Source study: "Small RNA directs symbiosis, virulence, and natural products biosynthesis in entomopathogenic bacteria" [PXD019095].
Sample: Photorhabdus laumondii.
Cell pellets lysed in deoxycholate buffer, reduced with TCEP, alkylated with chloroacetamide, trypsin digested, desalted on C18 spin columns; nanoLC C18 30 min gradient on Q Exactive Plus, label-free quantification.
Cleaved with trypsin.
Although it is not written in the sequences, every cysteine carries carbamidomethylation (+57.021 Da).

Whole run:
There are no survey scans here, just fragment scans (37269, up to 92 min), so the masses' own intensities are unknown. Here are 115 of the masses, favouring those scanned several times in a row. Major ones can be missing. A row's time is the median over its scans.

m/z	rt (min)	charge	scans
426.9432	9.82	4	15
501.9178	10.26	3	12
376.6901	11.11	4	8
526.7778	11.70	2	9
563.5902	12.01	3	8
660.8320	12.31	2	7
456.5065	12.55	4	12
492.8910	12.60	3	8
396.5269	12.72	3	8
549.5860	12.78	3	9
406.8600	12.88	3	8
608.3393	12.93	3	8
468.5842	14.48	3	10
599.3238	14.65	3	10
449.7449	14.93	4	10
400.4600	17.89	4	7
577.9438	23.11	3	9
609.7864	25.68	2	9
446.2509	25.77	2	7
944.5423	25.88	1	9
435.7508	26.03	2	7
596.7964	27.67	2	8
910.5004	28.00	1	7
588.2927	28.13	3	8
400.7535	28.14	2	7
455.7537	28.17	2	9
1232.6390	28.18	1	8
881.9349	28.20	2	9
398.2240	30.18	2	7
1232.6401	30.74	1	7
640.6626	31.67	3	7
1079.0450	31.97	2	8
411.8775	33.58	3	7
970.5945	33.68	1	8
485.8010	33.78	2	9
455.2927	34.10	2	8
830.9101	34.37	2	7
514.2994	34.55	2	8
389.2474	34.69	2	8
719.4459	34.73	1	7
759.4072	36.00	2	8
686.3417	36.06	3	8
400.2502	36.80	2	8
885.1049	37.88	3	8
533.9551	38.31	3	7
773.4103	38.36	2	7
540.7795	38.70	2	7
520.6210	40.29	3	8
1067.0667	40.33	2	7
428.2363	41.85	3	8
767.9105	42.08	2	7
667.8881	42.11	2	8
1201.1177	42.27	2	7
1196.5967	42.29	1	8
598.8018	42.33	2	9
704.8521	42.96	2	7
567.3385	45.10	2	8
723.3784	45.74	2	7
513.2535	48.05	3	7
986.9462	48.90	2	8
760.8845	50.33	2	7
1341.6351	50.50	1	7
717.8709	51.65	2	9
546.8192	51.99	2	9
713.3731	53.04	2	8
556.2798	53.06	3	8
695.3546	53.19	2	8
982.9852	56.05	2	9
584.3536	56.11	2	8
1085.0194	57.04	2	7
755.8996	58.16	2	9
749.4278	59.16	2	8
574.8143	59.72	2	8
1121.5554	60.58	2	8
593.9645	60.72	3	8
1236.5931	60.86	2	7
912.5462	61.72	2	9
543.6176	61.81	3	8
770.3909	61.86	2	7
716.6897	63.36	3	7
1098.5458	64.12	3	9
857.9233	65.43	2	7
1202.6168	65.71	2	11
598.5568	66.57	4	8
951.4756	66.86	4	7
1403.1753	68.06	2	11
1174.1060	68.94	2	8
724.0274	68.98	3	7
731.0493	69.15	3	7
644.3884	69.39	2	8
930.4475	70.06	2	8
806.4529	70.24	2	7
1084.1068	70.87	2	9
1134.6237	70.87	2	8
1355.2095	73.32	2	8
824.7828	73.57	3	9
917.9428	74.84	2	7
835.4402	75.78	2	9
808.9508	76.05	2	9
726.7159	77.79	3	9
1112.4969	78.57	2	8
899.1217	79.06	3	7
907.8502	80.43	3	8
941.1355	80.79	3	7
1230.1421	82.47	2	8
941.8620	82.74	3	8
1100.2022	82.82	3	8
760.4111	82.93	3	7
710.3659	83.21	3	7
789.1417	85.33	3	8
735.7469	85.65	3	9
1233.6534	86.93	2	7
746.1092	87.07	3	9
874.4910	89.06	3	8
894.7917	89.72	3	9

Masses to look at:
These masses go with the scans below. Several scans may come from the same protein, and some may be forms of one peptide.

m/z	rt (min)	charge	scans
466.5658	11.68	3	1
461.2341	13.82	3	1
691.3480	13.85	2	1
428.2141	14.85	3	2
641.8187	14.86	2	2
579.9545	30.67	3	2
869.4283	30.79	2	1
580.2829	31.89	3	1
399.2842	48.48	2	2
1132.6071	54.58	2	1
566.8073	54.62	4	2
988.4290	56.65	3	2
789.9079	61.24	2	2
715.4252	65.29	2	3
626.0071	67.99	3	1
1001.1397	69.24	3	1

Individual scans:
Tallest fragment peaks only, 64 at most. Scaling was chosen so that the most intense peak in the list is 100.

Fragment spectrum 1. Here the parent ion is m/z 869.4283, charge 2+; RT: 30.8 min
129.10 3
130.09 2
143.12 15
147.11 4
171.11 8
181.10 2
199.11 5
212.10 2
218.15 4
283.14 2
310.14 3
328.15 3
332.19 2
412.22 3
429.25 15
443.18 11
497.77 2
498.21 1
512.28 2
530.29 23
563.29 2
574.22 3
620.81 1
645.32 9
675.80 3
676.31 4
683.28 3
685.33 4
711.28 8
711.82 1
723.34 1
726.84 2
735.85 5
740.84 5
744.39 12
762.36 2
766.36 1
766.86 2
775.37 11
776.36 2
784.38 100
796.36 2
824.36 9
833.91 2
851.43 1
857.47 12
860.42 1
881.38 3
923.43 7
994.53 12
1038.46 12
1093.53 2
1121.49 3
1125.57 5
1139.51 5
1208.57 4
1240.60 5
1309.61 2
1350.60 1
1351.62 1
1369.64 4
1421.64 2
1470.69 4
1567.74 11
Call: AVPTEDMHLVDTPNAK 99%
Protein: Proline--tRNA ligase (proS, Q7N8M7)
Peak labels:
129.10	y1-H2O
130.09	y1-NH3
143.12	a2
147.11	y1
171.11	b2
181.10	PT-H2O internal
199.11	PT internal
212.10	PN internal
218.15	y2
283.14	PNA internal
310.14	PTE-H2O internal
328.15	PTE internal
332.19	y3
412.22	y4-NH3
429.25	y4
443.18	PTED internal
497.77	y9++
512.28	y5-H2O
530.29	y5
563.29	y10++
574.22	PTEDM internal
620.81	y11++
645.32	y6
685.33	y12++
711.28	PTEDMH internal
726.84	y13-H2O++
735.85	y13++
744.39	y7
775.37	y14-H2O++
784.38	y14++
833.91	y15++
857.47	y8
860.42	p-H2O++
881.38	b8
994.53	y9
1093.53	b10
1125.57	y10
1208.57	b11
1240.60	y11
1309.61	b12
1351.62	y12-H2O
1369.64	y12
1470.69	y13
1567.74	y14

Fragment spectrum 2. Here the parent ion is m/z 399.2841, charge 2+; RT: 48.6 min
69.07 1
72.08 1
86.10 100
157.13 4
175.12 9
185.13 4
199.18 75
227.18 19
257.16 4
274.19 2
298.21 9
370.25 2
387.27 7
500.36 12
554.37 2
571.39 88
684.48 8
Call: LIALLVR 99%
Protein: Proline--tRNA ligase (proS, Q7N8M7)
Peak labels:
72.08	V immonium
86.10	L/I immonium
157.13	IA-CO internal
175.12	y1
185.13	IA internal
199.18	a2
227.18	b2
257.16	y2-NH3
274.19	y2
298.21	b3
370.25	y3-NH3
387.27	y3
500.36	y4
554.37	y5-NH3
571.39	y5
684.48	y6

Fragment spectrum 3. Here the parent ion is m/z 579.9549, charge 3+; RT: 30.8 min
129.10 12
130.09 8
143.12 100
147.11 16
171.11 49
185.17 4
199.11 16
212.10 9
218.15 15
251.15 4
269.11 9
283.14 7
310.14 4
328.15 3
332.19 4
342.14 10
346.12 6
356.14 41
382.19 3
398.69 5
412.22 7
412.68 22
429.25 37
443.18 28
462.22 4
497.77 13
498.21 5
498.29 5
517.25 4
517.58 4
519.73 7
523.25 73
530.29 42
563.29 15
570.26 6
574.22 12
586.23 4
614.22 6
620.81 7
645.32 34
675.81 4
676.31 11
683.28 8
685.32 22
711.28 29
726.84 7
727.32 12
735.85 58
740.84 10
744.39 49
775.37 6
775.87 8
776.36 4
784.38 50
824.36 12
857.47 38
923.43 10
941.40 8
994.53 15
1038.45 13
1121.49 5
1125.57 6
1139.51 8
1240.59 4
The same neutral mass as scan 1, at another charge and at about the same time. The peaks in common include scan 1's y9++, y10, y10++, y11, y11++, y12++, y13++ and y14++.
Call: AVPTEDMHLVDTPNAK 99%
Protein: Proline--tRNA ligase (proS, Q7N8M7)
Peak labels:
129.10	y1-H2O
130.09	y1-NH3
143.12	a2
147.11	y1
171.11	b2
199.11	PT internal
212.10	PN internal
218.15	y2
251.15	HL internal
269.11	MH internal
283.14	PNA internal
310.14	PTE-H2O internal
328.15	PTE internal
332.19	y3
346.12	TED internal
382.19	MHL internal
412.22	y4-NH3
429.25	y4
443.18	PTED internal
497.77	y9++
523.25	y14+++
530.29	y5
563.29	y10++
574.22	PTEDM internal
620.81	y11++
645.32	y6
676.31	y12-H2O++
685.32	y12++
711.28	PTEDMH internal
726.84	y13-H2O++
735.85	y13++
744.39	y7
775.37	y14-H2O++
775.87	y14-NH3++
776.36	y14-NH3++ 13C
784.38	y14++
857.47	y8
994.53	y9
1125.57	y10
1240.59	y11

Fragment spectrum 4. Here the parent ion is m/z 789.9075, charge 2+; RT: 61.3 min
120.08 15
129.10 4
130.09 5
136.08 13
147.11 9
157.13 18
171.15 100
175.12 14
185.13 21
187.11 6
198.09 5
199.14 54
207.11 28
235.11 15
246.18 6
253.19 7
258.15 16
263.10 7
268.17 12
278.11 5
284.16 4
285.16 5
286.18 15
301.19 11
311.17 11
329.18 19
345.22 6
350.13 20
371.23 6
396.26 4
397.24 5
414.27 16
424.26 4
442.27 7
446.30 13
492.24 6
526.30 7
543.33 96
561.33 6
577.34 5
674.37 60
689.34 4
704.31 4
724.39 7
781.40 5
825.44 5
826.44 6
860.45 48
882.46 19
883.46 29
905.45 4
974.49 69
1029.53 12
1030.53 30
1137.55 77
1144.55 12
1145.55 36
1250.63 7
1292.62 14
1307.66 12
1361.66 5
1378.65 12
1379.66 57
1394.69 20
Call: LASGLYNWMPTGIR 99%
Protein: Proline--tRNA ligase (proS, Q7N8M7)
Peak labels:
136.08	Y immonium
157.13	a2
175.12	y1
185.13	b2
258.15	SGL internal
278.11	YN internal
301.19	a4
311.17	b4-H2O
329.18	b4
345.22	y3
414.27	a5
424.26	b5-H2O
442.27	b5
526.30	y5-NH3
543.33	y5
674.37	y6
781.40	p-NH3++
860.45	y7
905.45	b8
974.49	y8
1137.55	y9
1250.63	y10
1307.66	y11
1394.69	y12

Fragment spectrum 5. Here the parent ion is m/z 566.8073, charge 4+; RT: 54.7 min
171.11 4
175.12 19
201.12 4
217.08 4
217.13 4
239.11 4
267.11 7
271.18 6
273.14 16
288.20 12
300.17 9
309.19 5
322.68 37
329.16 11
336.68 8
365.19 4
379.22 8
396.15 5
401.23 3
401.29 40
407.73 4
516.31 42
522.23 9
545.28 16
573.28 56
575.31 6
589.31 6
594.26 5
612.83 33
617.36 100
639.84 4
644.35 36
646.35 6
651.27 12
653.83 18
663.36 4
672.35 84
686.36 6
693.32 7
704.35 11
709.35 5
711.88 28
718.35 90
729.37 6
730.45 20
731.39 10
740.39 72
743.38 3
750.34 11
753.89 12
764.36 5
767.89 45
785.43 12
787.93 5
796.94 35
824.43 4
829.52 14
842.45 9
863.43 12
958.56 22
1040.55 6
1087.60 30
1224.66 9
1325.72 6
Call: GDRPFVLGPTHEEVITDLIR 99%
Protein: Proline--tRNA ligase (proS, Q7N8M7)
Peak labels:
171.11	LG internal
175.12	y1
217.08	TD internal
239.11	TH internal
267.11	HE internal
271.18	y2-NH3
288.20	y2
309.19	y5++
329.16	b3
336.68	b6++
396.15	HEE internal
401.23	RPF internal
401.29	y3
516.31	y4
545.28	a5
573.28	b5
589.31	b11++
594.26	PTHEE internal
612.83	y10++
617.36	y5
644.35	a6
653.83	b12++
663.36	y11++
672.35	b6
693.32	PTHEEV internal
709.35	b13-H2O++
711.88	y12++
718.35	b13++
730.45	y6
731.39	y13-H2O++
740.39	y13++
767.89	b14++
785.43	b7
787.93	y14-H2O++
796.94	y14++
824.43	b15++
829.52	y7
842.45	b8
958.56	y8
1040.55	b10
1087.60	y9
1224.66	y10
1325.72	y11

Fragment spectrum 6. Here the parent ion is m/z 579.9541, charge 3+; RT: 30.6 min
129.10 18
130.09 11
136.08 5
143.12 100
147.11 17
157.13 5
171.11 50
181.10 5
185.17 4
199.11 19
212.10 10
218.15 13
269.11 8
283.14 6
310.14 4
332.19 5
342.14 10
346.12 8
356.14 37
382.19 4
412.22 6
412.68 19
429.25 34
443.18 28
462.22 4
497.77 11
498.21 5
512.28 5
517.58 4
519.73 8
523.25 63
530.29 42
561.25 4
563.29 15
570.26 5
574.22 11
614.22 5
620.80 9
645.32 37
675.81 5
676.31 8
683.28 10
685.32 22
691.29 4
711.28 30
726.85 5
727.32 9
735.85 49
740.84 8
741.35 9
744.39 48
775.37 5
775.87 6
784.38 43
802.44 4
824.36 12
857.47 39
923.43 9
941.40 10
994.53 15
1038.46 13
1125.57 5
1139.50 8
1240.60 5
The same neutral mass as scan 1, at another charge and at about the same time. Shared peaks include that scan's y9++, y10, y10++, y11, y11++, y12++, y13++ and y14++.
Call: AVPTEDMHLVDTPNAK 99%
Protein: Proline--tRNA ligase (proS, Q7N8M7)
Peak labels:
129.10	y1-H2O
130.09	y1-NH3
143.12	a2
147.11	y1
171.11	b2
181.10	PT-H2O internal
199.11	PT internal
212.10	PN internal
218.15	y2
269.11	MH internal
283.14	PNA internal
332.19	y3
346.12	TED internal
382.19	MHL internal
412.22	y4-NH3
429.25	y4
443.18	PTED internal
497.77	y9++
512.28	y5-H2O
523.25	y14+++
530.29	y5
563.29	y10++
574.22	PTEDM internal
620.80	y11++
645.32	y6
676.31	y12-H2O++
685.32	y12++
711.28	PTEDMH internal
726.85	y13-H2O++
735.85	y13++
744.39	y7
775.37	y14-H2O++
775.87	y14-NH3++
784.38	y14++
857.47	y8
994.53	y9
1125.57	y10
1240.60	y11

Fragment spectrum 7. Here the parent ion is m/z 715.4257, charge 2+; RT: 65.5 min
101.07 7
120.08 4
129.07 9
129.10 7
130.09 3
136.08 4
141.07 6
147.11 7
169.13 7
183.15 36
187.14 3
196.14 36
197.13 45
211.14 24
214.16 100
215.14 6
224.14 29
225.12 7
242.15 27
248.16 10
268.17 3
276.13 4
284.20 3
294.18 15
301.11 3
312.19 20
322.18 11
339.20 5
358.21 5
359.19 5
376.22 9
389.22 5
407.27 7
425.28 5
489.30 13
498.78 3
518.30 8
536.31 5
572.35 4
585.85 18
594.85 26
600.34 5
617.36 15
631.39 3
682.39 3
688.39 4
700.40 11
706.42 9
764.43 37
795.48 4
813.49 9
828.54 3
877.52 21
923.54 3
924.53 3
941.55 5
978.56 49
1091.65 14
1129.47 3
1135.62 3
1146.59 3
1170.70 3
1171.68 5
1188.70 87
Call: QLPLTLFQIQTK 99%
Protein: Proline--tRNA ligase (proS, Q7N8M7)
Peak labels:
101.07	a1
120.08	F immonium
129.10	y1-H2O
130.09	y1-NH3
147.11	y1
183.15	LP-CO internal
187.14	LT-CO internal
197.13	LT-H2O internal
211.14	LP internal
214.16	a2
215.14	LT internal
224.14	b2-H2O
225.12	b2-NH3
242.15	b2
248.16	y2
276.13	FQ internal
294.18	PLT-H2O internal
312.19	PLT internal
322.18	b3-NH3
339.20	b3
358.21	y3-H2O
359.19	y3-NH3
376.22	y3
389.22	LFQ internal
425.28	LPLT internal
489.30	y4
536.31	b5-NH3
572.35	PLTLF internal
585.85	y10-H2O++
594.85	y10++
600.34	y5-NH3
617.36	y5
700.40	PLTLFQ internal
706.42	p-H2O++
764.43	y6
795.48	b7-H2O
813.49	b7
877.52	y7
923.54	b8-H2O
924.53	b8-NH3
941.55	b8
978.56	y8
1091.65	y9
1170.70	y10-H2O
1171.68	y10-NH3
1188.70	y10

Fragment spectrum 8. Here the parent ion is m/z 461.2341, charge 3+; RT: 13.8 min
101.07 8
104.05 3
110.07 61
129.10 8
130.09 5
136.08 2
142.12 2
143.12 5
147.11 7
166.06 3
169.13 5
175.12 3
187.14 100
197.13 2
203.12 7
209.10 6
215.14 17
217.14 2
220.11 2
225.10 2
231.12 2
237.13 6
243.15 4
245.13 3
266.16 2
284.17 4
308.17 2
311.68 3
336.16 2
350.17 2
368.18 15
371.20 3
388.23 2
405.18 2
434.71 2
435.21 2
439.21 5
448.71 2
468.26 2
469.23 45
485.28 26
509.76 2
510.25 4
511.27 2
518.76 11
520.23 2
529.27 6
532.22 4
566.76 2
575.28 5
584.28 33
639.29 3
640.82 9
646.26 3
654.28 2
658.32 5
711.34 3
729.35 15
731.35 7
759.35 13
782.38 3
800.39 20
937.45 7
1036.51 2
Call: TLMVHAAEGTSHK 99%
Protein: Proline--tRNA ligase (proS, Q7N8M7)
Peak labels:
104.05	M immonium
110.07	H immonium
129.10	y1-H2O
130.09	y1-NH3
147.11	y1
187.14	a2
197.13	b2-H2O
203.12	MV-CO internal
209.10	HA internal
215.14	b2
217.14	LM-CO internal
225.10	SH internal
231.12	MV internal
237.13	VH internal
245.13	LM internal
266.16	y2-H2O
284.17	y2
308.17	VHA internal
368.18	MVH internal
371.20	y3
439.21	MVHA internal
469.23	y9++
509.76	y10-H2O++
510.25	y10-NH3++
511.27	y5-H2O
518.76	y10++
529.27	y5
575.28	y11-H2O++
584.28	y11++
640.82	y12++
658.32	y6
711.34	y7-H2O
729.35	y7
782.38	y8-H2O
800.39	y8
937.45	y9
1036.51	y10

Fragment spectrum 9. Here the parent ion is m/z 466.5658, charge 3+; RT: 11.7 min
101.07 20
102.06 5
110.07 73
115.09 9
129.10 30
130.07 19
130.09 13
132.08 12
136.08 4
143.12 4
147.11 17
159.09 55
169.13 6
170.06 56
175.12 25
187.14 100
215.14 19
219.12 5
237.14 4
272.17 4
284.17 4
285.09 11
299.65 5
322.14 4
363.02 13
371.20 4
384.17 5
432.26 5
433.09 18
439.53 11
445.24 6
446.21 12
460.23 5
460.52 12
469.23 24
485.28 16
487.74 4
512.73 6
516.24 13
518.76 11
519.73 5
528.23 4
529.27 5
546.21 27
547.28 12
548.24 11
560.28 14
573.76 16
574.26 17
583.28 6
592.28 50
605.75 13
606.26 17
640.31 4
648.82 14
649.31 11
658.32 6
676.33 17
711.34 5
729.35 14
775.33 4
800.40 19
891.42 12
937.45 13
Relative to scan 8, this peptide measures about 16.00 Da heavier. Recurring here: scan 8's y3, y5, y6, y7, y8, y9, y9++ and y10++. Shifted by that mass, divided by the ion's charge: scan 8's y11++ to 592.28, y12++ to 648.82.
Call: TLM[Oxidation]VHAAEGTSHK 99%
Protein: Proline--tRNA ligase (proS, Q7N8M7)
Peak labels:
102.06	E immonium
110.07	H immonium
129.10	y1-H2O
130.09	y1-NH3
147.11	y1
187.14	a2
215.14	b2
237.14	VH internal
284.17	y2
299.65	b5++
371.20	y3
384.17	M[Oxidation]VH internal
445.24	p-CH4SO+++
460.23	y9-H2O++
469.23	y9++
518.76	y10++
529.27	y5
560.28	y11-CH4SO++
583.28	y11-H2O++
592.28	y11++
640.31	y6-H2O
648.82	y12++
649.31	y12++ 13C
658.32	y6
711.34	y7-H2O
729.35	y7
800.40	y8
937.45	y9
Likely also present: WDGM[Oxidation]SQEDKER (3+, m/z 466.20): y1 175.12, y3 432.26, y4 547.28, y5 676.33, y7 891.42

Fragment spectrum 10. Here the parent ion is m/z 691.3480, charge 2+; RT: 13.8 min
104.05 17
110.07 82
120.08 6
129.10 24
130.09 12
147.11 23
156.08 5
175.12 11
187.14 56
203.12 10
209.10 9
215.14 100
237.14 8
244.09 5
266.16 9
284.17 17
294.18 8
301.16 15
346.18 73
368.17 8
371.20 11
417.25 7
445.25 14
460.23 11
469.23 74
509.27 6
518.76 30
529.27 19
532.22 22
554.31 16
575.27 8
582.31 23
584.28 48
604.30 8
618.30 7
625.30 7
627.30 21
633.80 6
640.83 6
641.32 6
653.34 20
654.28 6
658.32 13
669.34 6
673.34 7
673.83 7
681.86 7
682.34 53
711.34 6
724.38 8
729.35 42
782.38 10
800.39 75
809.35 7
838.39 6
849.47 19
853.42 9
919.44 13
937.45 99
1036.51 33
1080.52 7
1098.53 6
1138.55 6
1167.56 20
Same neutral mass as scan 8, at another charge and at about the same time. The peaks in common include that scan's y7, y8, y9, y9++, y10, y10++, y11++ and y12++.
Call: TLMVHAAEGTSHK 99%
Protein: Proline--tRNA ligase (proS, Q7N8M7)
Peak labels:
104.05	M immonium
110.07	H immonium
129.10	y1-H2O
130.09	y1-NH3
147.11	y1
187.14	a2
209.10	HA internal
215.14	b2
237.14	VH internal
266.16	y2-H2O
284.17	y2
346.18	b3
368.17	MVH internal
371.20	y3
417.25	a4
445.25	b4
460.23	y9-H2O++
469.23	y9++
518.76	y10++
529.27	y5
554.31	a5
575.27	y11-H2O++
582.31	b5
584.28	y11++
618.30	b12++
640.83	y12++
641.32	y12++ 13C
653.34	b6
658.32	y6
682.34	p-H2O++
711.34	y7-H2O
724.38	b7
729.35	y7
782.38	y8-H2O
800.39	y8
853.42	b8
919.44	y9-H2O
937.45	y9
1036.51	y10
1080.52	b11-H2O
1098.53	b11
1167.56	y11

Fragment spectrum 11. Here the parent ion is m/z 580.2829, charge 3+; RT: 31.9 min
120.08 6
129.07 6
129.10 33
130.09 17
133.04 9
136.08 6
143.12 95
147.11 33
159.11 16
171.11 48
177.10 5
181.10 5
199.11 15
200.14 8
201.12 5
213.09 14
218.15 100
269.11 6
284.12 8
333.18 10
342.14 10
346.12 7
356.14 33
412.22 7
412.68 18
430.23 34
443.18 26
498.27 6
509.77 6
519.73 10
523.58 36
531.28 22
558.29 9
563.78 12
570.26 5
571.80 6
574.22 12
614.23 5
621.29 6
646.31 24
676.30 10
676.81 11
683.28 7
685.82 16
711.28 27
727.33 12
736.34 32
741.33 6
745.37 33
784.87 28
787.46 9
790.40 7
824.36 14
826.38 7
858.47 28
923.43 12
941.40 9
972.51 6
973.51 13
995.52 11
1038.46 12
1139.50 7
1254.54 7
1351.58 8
Compared with scan 3, this peptide measures about 0.98 Da heavier. Shared peaks include scan 3's b2, y1 and y2. Shifted by that mass: that scan's y3 to 333.18, y4 to 430.23, y5 to 531.28, y6 to 646.31, y7 to 745.37.
Call: AVPTEDMHLVDTPN[Deamidated]AK 99%
Protein: Proline--tRNA ligase (proS, Q7N8M7)
Peak labels:
129.10	y1-H2O
130.09	y1-NH3
143.12	a2
147.11	y1
171.11	b2
181.10	PT-H2O internal
199.11	PT internal
200.14	y2-H2O
201.12	y2-NH3
213.09	PN[Deamidated] internal
218.15	y2
269.11	MH internal
284.12	PN[Deamidated]A internal
333.18	y3
346.12	TED internal
412.22	y4-H2O
430.23	y4
443.18	PTED internal
523.58	y14+++
531.28	y5
563.78	y10++
574.22	PTEDM internal
621.29	y11++
646.31	y6
676.81	y12-H2O++
685.82	y12++
711.28	PTEDMH internal
736.34	y13++
745.37	y7
784.87	y14++
995.52	y9

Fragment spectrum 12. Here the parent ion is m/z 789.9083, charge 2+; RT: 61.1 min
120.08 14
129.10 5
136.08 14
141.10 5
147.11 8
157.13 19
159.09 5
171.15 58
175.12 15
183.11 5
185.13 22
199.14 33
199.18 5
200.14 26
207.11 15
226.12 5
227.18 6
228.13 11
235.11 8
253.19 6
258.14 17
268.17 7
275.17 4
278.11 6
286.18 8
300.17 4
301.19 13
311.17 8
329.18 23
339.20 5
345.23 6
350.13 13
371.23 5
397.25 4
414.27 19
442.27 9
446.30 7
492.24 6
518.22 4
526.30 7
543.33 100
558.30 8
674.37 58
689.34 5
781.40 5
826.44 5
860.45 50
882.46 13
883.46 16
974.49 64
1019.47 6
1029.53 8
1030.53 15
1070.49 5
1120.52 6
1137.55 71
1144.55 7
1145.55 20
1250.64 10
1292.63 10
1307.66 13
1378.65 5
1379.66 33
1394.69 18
The same precursor as scan 4 and at about the same time. Recurring here: scan 4's y5, y6, y7, y8, y9, y10, y11 and y12.
Call: LASGLYNWMPTGIR 99%
Protein: Proline--tRNA ligase (proS, Q7N8M7)
Peak labels:
136.08	Y immonium
157.13	a2
159.09	W immonium
175.12	y1
185.13	b2
258.14	SGL internal
278.11	YN internal
301.19	a4
311.17	b4-H2O
329.18	b4
345.23	y3
414.27	a5
442.27	b5
526.30	y5-NH3
543.33	y5
674.37	y6
689.34	y12-NH3++
781.40	p-NH3++
860.45	y7
974.49	y8
1019.47	b9-NH3
1120.52	y9-NH3
1137.55	y9
1250.64	y10
1307.66	y11
1394.69	y12

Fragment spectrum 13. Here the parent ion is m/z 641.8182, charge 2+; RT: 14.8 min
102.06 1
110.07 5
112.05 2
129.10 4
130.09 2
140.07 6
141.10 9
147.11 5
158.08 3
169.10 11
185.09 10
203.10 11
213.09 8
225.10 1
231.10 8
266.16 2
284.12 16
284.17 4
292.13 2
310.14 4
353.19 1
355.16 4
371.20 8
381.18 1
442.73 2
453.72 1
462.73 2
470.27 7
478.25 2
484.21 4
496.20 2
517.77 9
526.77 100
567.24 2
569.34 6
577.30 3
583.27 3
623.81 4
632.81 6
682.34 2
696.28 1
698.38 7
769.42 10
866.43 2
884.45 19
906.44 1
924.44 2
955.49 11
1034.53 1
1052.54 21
Call: ETPADAEVVSHK 99%
Protein: Proline--tRNA ligase (proS, Q7N8M7)
Peak labels:
102.06	a1
110.07	H immonium
129.10	y1-H2O
130.09	y1-NH3
141.10	PA-CO internal
147.11	y1
169.10	PA internal
203.10	a2
213.09	b2-H2O
225.10	SH internal
231.10	b2
266.16	y2-H2O
284.12	PAD internal
284.17	y2
310.14	b3-H2O
353.19	y3-H2O
355.16	PADA internal
371.20	y3
381.18	b4-H2O
442.73	y8++
470.27	y4
484.21	PADAE internal
496.20	b5-H2O
517.77	y10-H2O++
526.77	y10++
567.24	b6-H2O
569.34	y5
577.30	y11++
583.27	PADAEV internal
632.81	p-H2O++
696.28	b7-H2O
698.38	y6
769.42	y7
866.43	y8-H2O
884.45	y8
955.49	y9
1034.53	y10-H2O
1052.54	y10

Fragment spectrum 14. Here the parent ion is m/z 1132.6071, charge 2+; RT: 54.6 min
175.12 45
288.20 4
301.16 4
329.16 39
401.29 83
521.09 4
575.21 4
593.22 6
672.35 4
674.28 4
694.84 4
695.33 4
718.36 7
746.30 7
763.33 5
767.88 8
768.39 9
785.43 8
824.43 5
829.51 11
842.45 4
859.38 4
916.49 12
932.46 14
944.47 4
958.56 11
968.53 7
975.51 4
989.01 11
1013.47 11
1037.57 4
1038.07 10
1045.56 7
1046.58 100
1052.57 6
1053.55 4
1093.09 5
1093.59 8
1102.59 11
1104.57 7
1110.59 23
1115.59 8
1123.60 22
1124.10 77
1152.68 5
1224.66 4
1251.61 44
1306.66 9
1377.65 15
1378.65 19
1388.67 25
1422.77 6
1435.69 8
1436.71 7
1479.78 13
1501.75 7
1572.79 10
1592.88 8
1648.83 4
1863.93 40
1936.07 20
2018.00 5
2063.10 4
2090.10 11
Same neutral mass as scan 5, at another charge and at about the same time. The peaks in common include scan 5's b14++, b15++, y1, y2, y3, y7, y8 and y10.
Call: GDRPFVLGPTHEEVITDLIR 99%
Protein: Proline--tRNA ligase (proS, Q7N8M7)
Peak labels:
175.12	y1
288.20	y2
301.16	a3
329.16	b3
401.29	y3
672.35	b6
718.36	b13++
767.88	b14++
768.39	b14++ 13C
785.43	b7
824.43	b15++
829.51	y7
842.45	b8
932.46	b17++
958.56	y8
968.53	y17++
989.01	b18++
1037.57	y18-H2O++
1038.07	y18-NH3++
1045.56	b19++
1046.58	y18++
1123.60	p-H2O++
1124.10	p-NH3++
1224.66	y10
1306.66	b12
1422.77	y12
1435.69	b13
1436.71	b13 13C
1479.78	y13
1592.88	y14
1863.93	b17
1936.07	y17
2090.10	b19

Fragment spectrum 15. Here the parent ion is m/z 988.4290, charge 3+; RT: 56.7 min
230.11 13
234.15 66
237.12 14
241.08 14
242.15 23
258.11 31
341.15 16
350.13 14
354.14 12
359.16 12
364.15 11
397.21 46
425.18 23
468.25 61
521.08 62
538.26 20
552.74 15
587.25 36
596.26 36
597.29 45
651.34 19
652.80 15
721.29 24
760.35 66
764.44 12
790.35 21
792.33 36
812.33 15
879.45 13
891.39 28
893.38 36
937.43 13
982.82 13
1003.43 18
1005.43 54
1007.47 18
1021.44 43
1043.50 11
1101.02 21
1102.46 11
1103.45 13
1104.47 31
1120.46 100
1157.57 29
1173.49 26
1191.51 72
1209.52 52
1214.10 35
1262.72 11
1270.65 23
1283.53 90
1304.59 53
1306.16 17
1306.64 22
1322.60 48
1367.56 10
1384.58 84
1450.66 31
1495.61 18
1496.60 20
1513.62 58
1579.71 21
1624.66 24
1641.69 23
Call: DAYSFHATQTSLQETYDNMYEAYSK 99%
Protein: Proline--tRNA ligase (proS, Q7N8M7)
Peak labels:
230.11	TQ internal
234.15	y2
242.15	LQ internal
258.11	QE internal
341.15	QET-H2O internal
350.13	b3
359.16	QET internal
364.15	YEA internal
397.21	y3
468.25	y4
552.74	b10-H2O++
596.26	b11-H2O++
597.29	y5
652.80	b12-H2O++
721.29	b6
760.35	y6
790.35	b14++
792.33	b7
812.33	y13-H2O++
891.39	y7
893.38	b8
1003.43	b9-H2O
1005.43	y8
1021.44	b9
1102.46	b19++
1103.45	y9-NH3
1104.47	b10-H2O
1120.46	y9
1191.51	b11-H2O
1209.52	b11
1283.53	y10
1304.59	b12-H2O
1322.60	b12
1367.56	y11-NH3
1384.58	y11
1450.66	b13
1495.61	y12-H2O
1496.60	y12-H2O 13C
1513.62	y12
1579.71	b14
1624.66	y13-NH3
1641.69	y13

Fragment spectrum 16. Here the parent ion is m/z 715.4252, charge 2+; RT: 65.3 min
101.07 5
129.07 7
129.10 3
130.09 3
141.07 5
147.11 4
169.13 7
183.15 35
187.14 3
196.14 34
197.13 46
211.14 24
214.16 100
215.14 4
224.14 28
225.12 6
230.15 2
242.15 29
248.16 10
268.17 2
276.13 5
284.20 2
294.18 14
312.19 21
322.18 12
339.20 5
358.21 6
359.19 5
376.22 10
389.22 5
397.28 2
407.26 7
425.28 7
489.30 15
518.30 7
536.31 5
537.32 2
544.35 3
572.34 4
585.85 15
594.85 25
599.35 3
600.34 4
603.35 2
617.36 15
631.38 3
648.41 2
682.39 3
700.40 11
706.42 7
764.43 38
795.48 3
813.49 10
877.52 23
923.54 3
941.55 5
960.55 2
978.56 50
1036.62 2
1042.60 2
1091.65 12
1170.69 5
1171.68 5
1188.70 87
Same precursor as scan 7 and at about the same time. The peaks in common include that scan's y4, y5, y6, y7, y8, y9, y10 and y10++.
Call: QLPLTLFQIQTK 99%
Protein: Proline--tRNA ligase (proS, Q7N8M7)
Peak labels:
101.07	a1
129.10	y1-H2O
130.09	y1-NH3
147.11	y1
183.15	LP-CO internal
187.14	LT-CO internal
197.13	LT-H2O internal
211.14	LP internal
214.16	a2
215.14	LT internal
224.14	b2-H2O
225.12	b2-NH3
230.15	y2-H2O
242.15	b2
248.16	y2
276.13	FQ internal
294.18	PLT-H2O internal
312.19	PLT internal
322.18	b3-NH3
339.20	b3
358.21	y3-H2O
359.19	y3-NH3
376.22	y3
389.22	LFQ internal
425.28	LPLT internal
489.30	y4
536.31	b5-NH3
537.32	y9-H2O++
572.34	PLTLF internal
585.85	y10-H2O++
594.85	y10++
599.35	y5-H2O
600.34	y5-NH3
617.36	y5
648.41	b6-H2O
700.40	PLTLFQ internal
706.42	p-H2O++
764.43	y6
795.48	b7-H2O
813.49	b7
877.52	y7
923.54	b8-H2O
941.55	b8
960.55	y8-H2O
978.56	y8
1036.62	b9-H2O
1091.65	y9
1170.69	y10-H2O
1171.68	y10-NH3
1188.70	y10

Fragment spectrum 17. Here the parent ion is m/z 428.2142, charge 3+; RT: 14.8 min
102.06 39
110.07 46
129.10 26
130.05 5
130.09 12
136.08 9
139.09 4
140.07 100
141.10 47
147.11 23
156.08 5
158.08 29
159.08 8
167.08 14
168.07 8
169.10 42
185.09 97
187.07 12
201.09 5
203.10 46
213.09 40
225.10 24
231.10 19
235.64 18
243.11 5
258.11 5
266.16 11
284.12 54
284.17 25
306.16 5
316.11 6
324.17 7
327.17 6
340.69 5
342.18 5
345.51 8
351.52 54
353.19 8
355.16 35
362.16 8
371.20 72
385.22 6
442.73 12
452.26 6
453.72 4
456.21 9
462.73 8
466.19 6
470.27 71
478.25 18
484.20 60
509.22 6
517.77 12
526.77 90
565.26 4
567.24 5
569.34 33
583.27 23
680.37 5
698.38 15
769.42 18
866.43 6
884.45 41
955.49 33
Same neutral mass as scan 13, in a different charge state and at about the same time. Recurring here: scan 13's y4, y5, y6, y7, y8, y8++, y9 and y10++.
Call: ETPADAEVVSHK 99%
Protein: Proline--tRNA ligase (proS, Q7N8M7)
Peak labels:
102.06	a1
110.07	H immonium
129.10	y1-H2O
130.09	y1-NH3
141.10	PA-CO internal
147.11	y1
159.08	AD-CO internal
169.10	PA internal
187.07	AD internal
201.09	AE internal
203.10	a2
213.09	b2-H2O
225.10	SH internal
231.10	b2
235.64	y4++
258.11	ADA internal
266.16	y2-H2O
284.12	PAD internal
284.17	y2
306.16	VSH-H2O internal
316.11	DAE internal
324.17	VSH internal
340.69	y6-H2O++
351.52	y10+++
353.19	y3-H2O
355.16	PADA internal
371.20	y3
385.22	y7++
442.73	y8++
452.26	y4-H2O
470.27	y4
478.25	y9++
484.20	PADAE internal
517.77	y10-H2O++
526.77	y10++
567.24	b6-H2O
569.34	y5
583.27	PADAEV internal
680.37	y6-H2O
698.38	y6
769.42	y7
866.43	y8-H2O
884.45	y8
955.49	y9

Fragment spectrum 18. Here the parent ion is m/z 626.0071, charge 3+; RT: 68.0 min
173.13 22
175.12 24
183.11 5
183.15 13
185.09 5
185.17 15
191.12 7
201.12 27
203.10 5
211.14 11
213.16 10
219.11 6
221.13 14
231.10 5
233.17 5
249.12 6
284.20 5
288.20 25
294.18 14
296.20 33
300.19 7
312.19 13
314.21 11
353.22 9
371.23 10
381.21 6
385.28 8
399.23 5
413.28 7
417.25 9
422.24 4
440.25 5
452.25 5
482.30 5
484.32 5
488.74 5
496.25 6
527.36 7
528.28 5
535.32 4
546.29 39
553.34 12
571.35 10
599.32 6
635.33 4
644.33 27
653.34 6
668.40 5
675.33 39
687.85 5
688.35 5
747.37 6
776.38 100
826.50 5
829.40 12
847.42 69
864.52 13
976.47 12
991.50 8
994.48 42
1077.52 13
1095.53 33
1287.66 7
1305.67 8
Call: LSLVASPLTFATEEEIR 99%
Protein: Proline--tRNA ligase (proS, Q7N8M7)
Peak labels:
173.13	a2
175.12	y1
183.11	b2-H2O
183.15	PL-CO internal
185.09	SP internal
185.17	LV-CO internal
191.12	FA-CO internal
201.12	b2
203.10	TE-CO internal
211.14	PL internal
213.16	LV internal
219.11	FA internal
221.13	TF-CO internal
231.10	TE internal
249.12	TF internal
284.20	LVA internal
288.20	y2
294.18	PLT-H2O internal
296.20	b3-H2O
300.19	SLV internal
312.19	PLT internal
314.21	b3
371.23	SLVA internal
385.28	a4
399.23	SPLT internal
413.28	b4
417.25	y3
484.32	b5
488.74	y8-H2O++
528.28	y4-H2O
546.29	y4
553.34	b6-H2O
571.35	b6
644.33	y11-H2O++
653.34	y11++
668.40	b7
675.33	y5
687.85	y12-H2O++
688.35	y12-H2O++ 13C
776.38	y6
829.40	y7-H2O
847.42	y7
864.52	b9-H2O
976.47	y8-H2O
994.48	y8
1077.52	y9-H2O
1095.53	y9
1287.66	y11-H2O
1305.67	y11

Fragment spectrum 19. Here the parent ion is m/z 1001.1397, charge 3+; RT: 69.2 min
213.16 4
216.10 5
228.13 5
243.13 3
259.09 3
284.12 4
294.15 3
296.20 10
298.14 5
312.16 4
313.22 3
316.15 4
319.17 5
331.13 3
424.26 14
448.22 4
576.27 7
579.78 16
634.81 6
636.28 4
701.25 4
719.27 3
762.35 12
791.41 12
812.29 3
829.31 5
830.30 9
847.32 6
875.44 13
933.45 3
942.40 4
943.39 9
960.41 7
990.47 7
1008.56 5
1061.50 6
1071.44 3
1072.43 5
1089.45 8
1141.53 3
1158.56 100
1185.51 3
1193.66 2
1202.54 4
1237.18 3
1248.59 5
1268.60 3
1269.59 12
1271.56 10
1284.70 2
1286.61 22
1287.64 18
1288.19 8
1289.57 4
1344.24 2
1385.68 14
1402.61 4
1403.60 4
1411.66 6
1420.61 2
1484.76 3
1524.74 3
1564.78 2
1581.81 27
Call: EEMNNTGAIEISMPVVQPADLWQESGR 99%
Protein: Proline--tRNA ligase (proS, Q7N8M7)
Peak labels:
216.10	y4-NH3++
228.13	VQ internal
243.13	IE internal
259.09	b2
284.12	PAD internal
296.20	PVV internal
319.17	y3
424.26	PVVQ internal
448.22	y4
576.27	y5
579.78	y10++
634.81	y11-H2O++
701.25	b6-H2O
719.27	b6
762.35	y6
791.41	y14++
829.31	b8-H2O
830.30	b8-NH3
847.32	b8
875.44	y7
942.40	b9-H2O
943.39	b9-NH3
960.41	b9
990.47	y8
1061.50	y9
1071.44	b10-H2O
1072.43	b10-NH3
1089.45	b10
1141.53	y10-NH3
1158.56	y10
1185.51	b11-NH3
1202.54	b11
1268.60	y11-H2O
1269.59	y11-NH3
1271.56	b12-H2O
1286.61	y11
1287.64	y11 13C
1289.57	b12
1385.68	y12
1402.61	b13-H2O
1403.60	b13-H2O 13C
1420.61	b13
1484.76	y13
1564.78	y14-NH3
1581.81	y14

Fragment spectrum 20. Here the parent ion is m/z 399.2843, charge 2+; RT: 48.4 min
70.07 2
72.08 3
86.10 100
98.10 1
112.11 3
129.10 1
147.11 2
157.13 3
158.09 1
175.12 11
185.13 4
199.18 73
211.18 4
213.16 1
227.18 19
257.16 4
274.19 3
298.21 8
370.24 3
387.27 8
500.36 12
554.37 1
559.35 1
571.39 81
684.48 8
The same precursor as scan 2 and at about the same time. Shared peaks include that scan's b2, b3, y1, y2, y3, y4, y5 and y6.
Call: LIALLVR 99%
Protein: Proline--tRNA ligase (proS, Q7N8M7)
Peak labels:
72.08	V immonium
86.10	L/I immonium
157.13	IA-CO internal
158.09	y1-NH3
175.12	y1
185.13	IA internal
199.18	a2
213.16	LV internal
227.18	b2
257.16	y2-NH3
274.19	y2
298.21	b3
370.24	y3-NH3
387.27	y3
500.36	y4
554.37	y5-NH3
571.39	y5
684.48	y6

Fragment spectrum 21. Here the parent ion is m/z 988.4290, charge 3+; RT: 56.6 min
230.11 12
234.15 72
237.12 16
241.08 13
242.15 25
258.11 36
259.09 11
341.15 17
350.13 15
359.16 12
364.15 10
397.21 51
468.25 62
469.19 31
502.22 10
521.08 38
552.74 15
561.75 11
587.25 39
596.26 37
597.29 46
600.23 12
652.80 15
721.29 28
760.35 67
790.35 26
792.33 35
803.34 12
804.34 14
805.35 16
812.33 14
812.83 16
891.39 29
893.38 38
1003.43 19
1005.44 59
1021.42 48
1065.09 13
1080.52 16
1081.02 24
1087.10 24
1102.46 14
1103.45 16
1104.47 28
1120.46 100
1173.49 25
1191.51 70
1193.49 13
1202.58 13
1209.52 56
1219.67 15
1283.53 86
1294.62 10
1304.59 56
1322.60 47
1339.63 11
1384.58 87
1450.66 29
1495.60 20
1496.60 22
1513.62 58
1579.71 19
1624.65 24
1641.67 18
The same precursor as scan 15 and at about the same time. The peaks in common include scan 15's y6, y7, y8, y9, y10, y11, y12 and y13.
Call: DAYSFHATQTSLQETYDNMYEAYSK 99%
Protein: Proline--tRNA ligase (proS, Q7N8M7)
Peak labels:
230.11	TQ internal
234.15	y2
242.15	LQ internal
258.11	QE internal
341.15	QET-H2O internal
350.13	b3
359.16	QET internal
364.15	YEA internal
397.21	y3
468.25	y4
502.22	b9-H2O++
552.74	b10-H2O++
561.75	b10++
596.26	b11-H2O++
597.29	y5
652.80	b12-H2O++
721.29	b6
760.35	y6
790.35	b14++
792.33	b7
812.33	y13-H2O++
812.83	y13-NH3++
891.39	y7
893.38	b8
1003.43	b9-H2O
1005.44	y8
1102.46	b19++
1104.47	b10-H2O
1120.46	y9
1191.51	b11-H2O
1209.52	b11
1283.53	y10
1294.62	a12
1304.59	b12-H2O
1322.60	b12
1384.58	y11
1450.66	b13
1495.60	y12-H2O
1496.60	y12-NH3
1513.62	y12
1579.71	b14
1624.65	y13-NH3
1641.67	y13

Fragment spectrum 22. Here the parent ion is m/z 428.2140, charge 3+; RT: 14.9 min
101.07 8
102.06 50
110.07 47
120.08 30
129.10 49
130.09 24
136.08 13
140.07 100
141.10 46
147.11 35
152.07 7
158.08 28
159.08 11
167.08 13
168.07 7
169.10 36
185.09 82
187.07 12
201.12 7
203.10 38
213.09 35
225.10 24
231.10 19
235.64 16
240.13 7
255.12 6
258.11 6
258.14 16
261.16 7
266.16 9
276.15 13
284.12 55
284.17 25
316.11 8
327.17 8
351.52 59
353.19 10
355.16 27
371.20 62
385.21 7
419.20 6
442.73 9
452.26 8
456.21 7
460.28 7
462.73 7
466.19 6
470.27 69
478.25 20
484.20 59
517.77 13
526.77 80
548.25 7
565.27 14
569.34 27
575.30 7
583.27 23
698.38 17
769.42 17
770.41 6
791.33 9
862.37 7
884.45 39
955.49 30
The same precursor as scan 17 and at about the same time. Shared peaks include scan 17's y7, y7++, y8, y8++, y9, y9++, y10++ and y10+++.
Call: ETPADAEVVSHK 99%
Protein: Proline--tRNA ligase (proS, Q7N8M7)
Peak labels:
102.06	a1
110.07	H immonium
129.10	y1-H2O
130.09	y1-NH3
141.10	PA-CO internal
147.11	y1
159.08	AD-CO internal
169.10	PA internal
187.07	AD internal
203.10	a2
213.09	b2-H2O
225.10	SH internal
231.10	b2
235.64	y4++
258.11	ADA internal
266.16	y2-H2O
284.12	PAD internal
284.17	y2
316.11	DAE internal
351.52	y10+++
353.19	y3-H2O
355.16	PADA internal
371.20	y3
385.21	y7++
442.73	y8++
452.26	y4-H2O
470.27	y4
478.25	y9++
484.20	PADAE internal
517.77	y10-H2O++
526.77	y10++
569.34	y5
583.27	PADAEV internal
698.38	y6
769.42	y7
770.41	y7 13C
884.45	y8
955.49	y9

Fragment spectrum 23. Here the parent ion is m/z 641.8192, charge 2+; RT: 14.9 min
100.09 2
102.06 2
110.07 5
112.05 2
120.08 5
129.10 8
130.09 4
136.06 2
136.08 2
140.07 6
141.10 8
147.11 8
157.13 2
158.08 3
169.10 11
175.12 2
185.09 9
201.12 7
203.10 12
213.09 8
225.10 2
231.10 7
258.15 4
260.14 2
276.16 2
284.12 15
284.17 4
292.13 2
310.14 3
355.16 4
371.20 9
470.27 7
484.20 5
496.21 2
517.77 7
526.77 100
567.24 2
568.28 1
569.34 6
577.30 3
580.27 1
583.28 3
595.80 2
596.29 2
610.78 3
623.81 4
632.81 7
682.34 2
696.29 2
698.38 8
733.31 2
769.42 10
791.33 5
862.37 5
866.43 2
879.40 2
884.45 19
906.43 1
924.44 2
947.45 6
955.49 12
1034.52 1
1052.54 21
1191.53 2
Same precursor as scan 13 and at about the same time. Recurring here: that scan's y5, y6, y7, y8, y9, y10, y10++ and y11++.
Call: ETPADAEVVSHK 99%
Protein: Proline--tRNA ligase (proS, Q7N8M7)
Peak labels:
102.06	a1
110.07	H immonium
129.10	y1-H2O
130.09	y1-NH3
141.10	PA-CO internal
147.11	y1
169.10	PA internal
203.10	a2
213.09	b2-H2O
225.10	SH internal
231.10	b2
284.12	PAD internal
284.17	y2
310.14	b3-H2O
355.16	PADA internal
371.20	y3
470.27	y4
484.20	PADAE internal
496.21	b5-H2O
517.77	y10-H2O++
526.77	y10++
567.24	b6-H2O
569.34	y5
577.30	y11++
583.28	PADAEV internal
632.81	p-H2O++
696.29	b7-H2O
698.38	y6
769.42	y7
866.43	y8-H2O
884.45	y8
955.49	y9
1052.54	y10

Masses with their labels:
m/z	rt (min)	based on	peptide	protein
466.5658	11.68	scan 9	TLM[Oxidation]VHAAEGTSHK	proS
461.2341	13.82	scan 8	TLMVHAAEGTSHK	proS
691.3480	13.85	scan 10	TLMVHAAEGTSHK	proS
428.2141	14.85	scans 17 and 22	ETPADAEVVSHK	proS
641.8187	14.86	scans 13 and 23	ETPADAEVVSHK	proS
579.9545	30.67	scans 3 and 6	AVPTEDMHLVDTPNAK	proS
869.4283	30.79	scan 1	AVPTEDMHLVDTPNAK	proS
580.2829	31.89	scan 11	AVPTEDMHLVDTPN[Deamidated]AK	proS
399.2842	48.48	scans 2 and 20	LIALLVR	proS
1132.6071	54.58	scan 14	GDRPFVLGPTHEEVITDLIR	proS
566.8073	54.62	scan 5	GDRPFVLGPTHEEVITDLIR	proS
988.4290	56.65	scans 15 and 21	DAYSFHATQTSLQETYDNMYEAYSK	proS
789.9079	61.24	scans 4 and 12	LASGLYNWMPTGIR	proS
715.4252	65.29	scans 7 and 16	QLPLTLFQIQTK	proS
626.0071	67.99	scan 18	LSLVASPLTFATEEEIR	proS
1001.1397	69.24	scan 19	EEMNNTGAIEISMPVVQPADLWQESGR	proS

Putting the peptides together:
- Scans 1, 2, 3, 4, 5, 6, 7, 8, 9, 10, 11, 12, 13, 14, 15, 16, 17, 18, 19, 20, 21, 22 and 23: 10 peptides of Proline--tRNA ligase (proS, Q7N8M7). These scans cover residues 13-24, 35-48, 59-85, 100-119, 127-138, 159-183, 246-261, 280-299 and 312-328 of its 572 residues.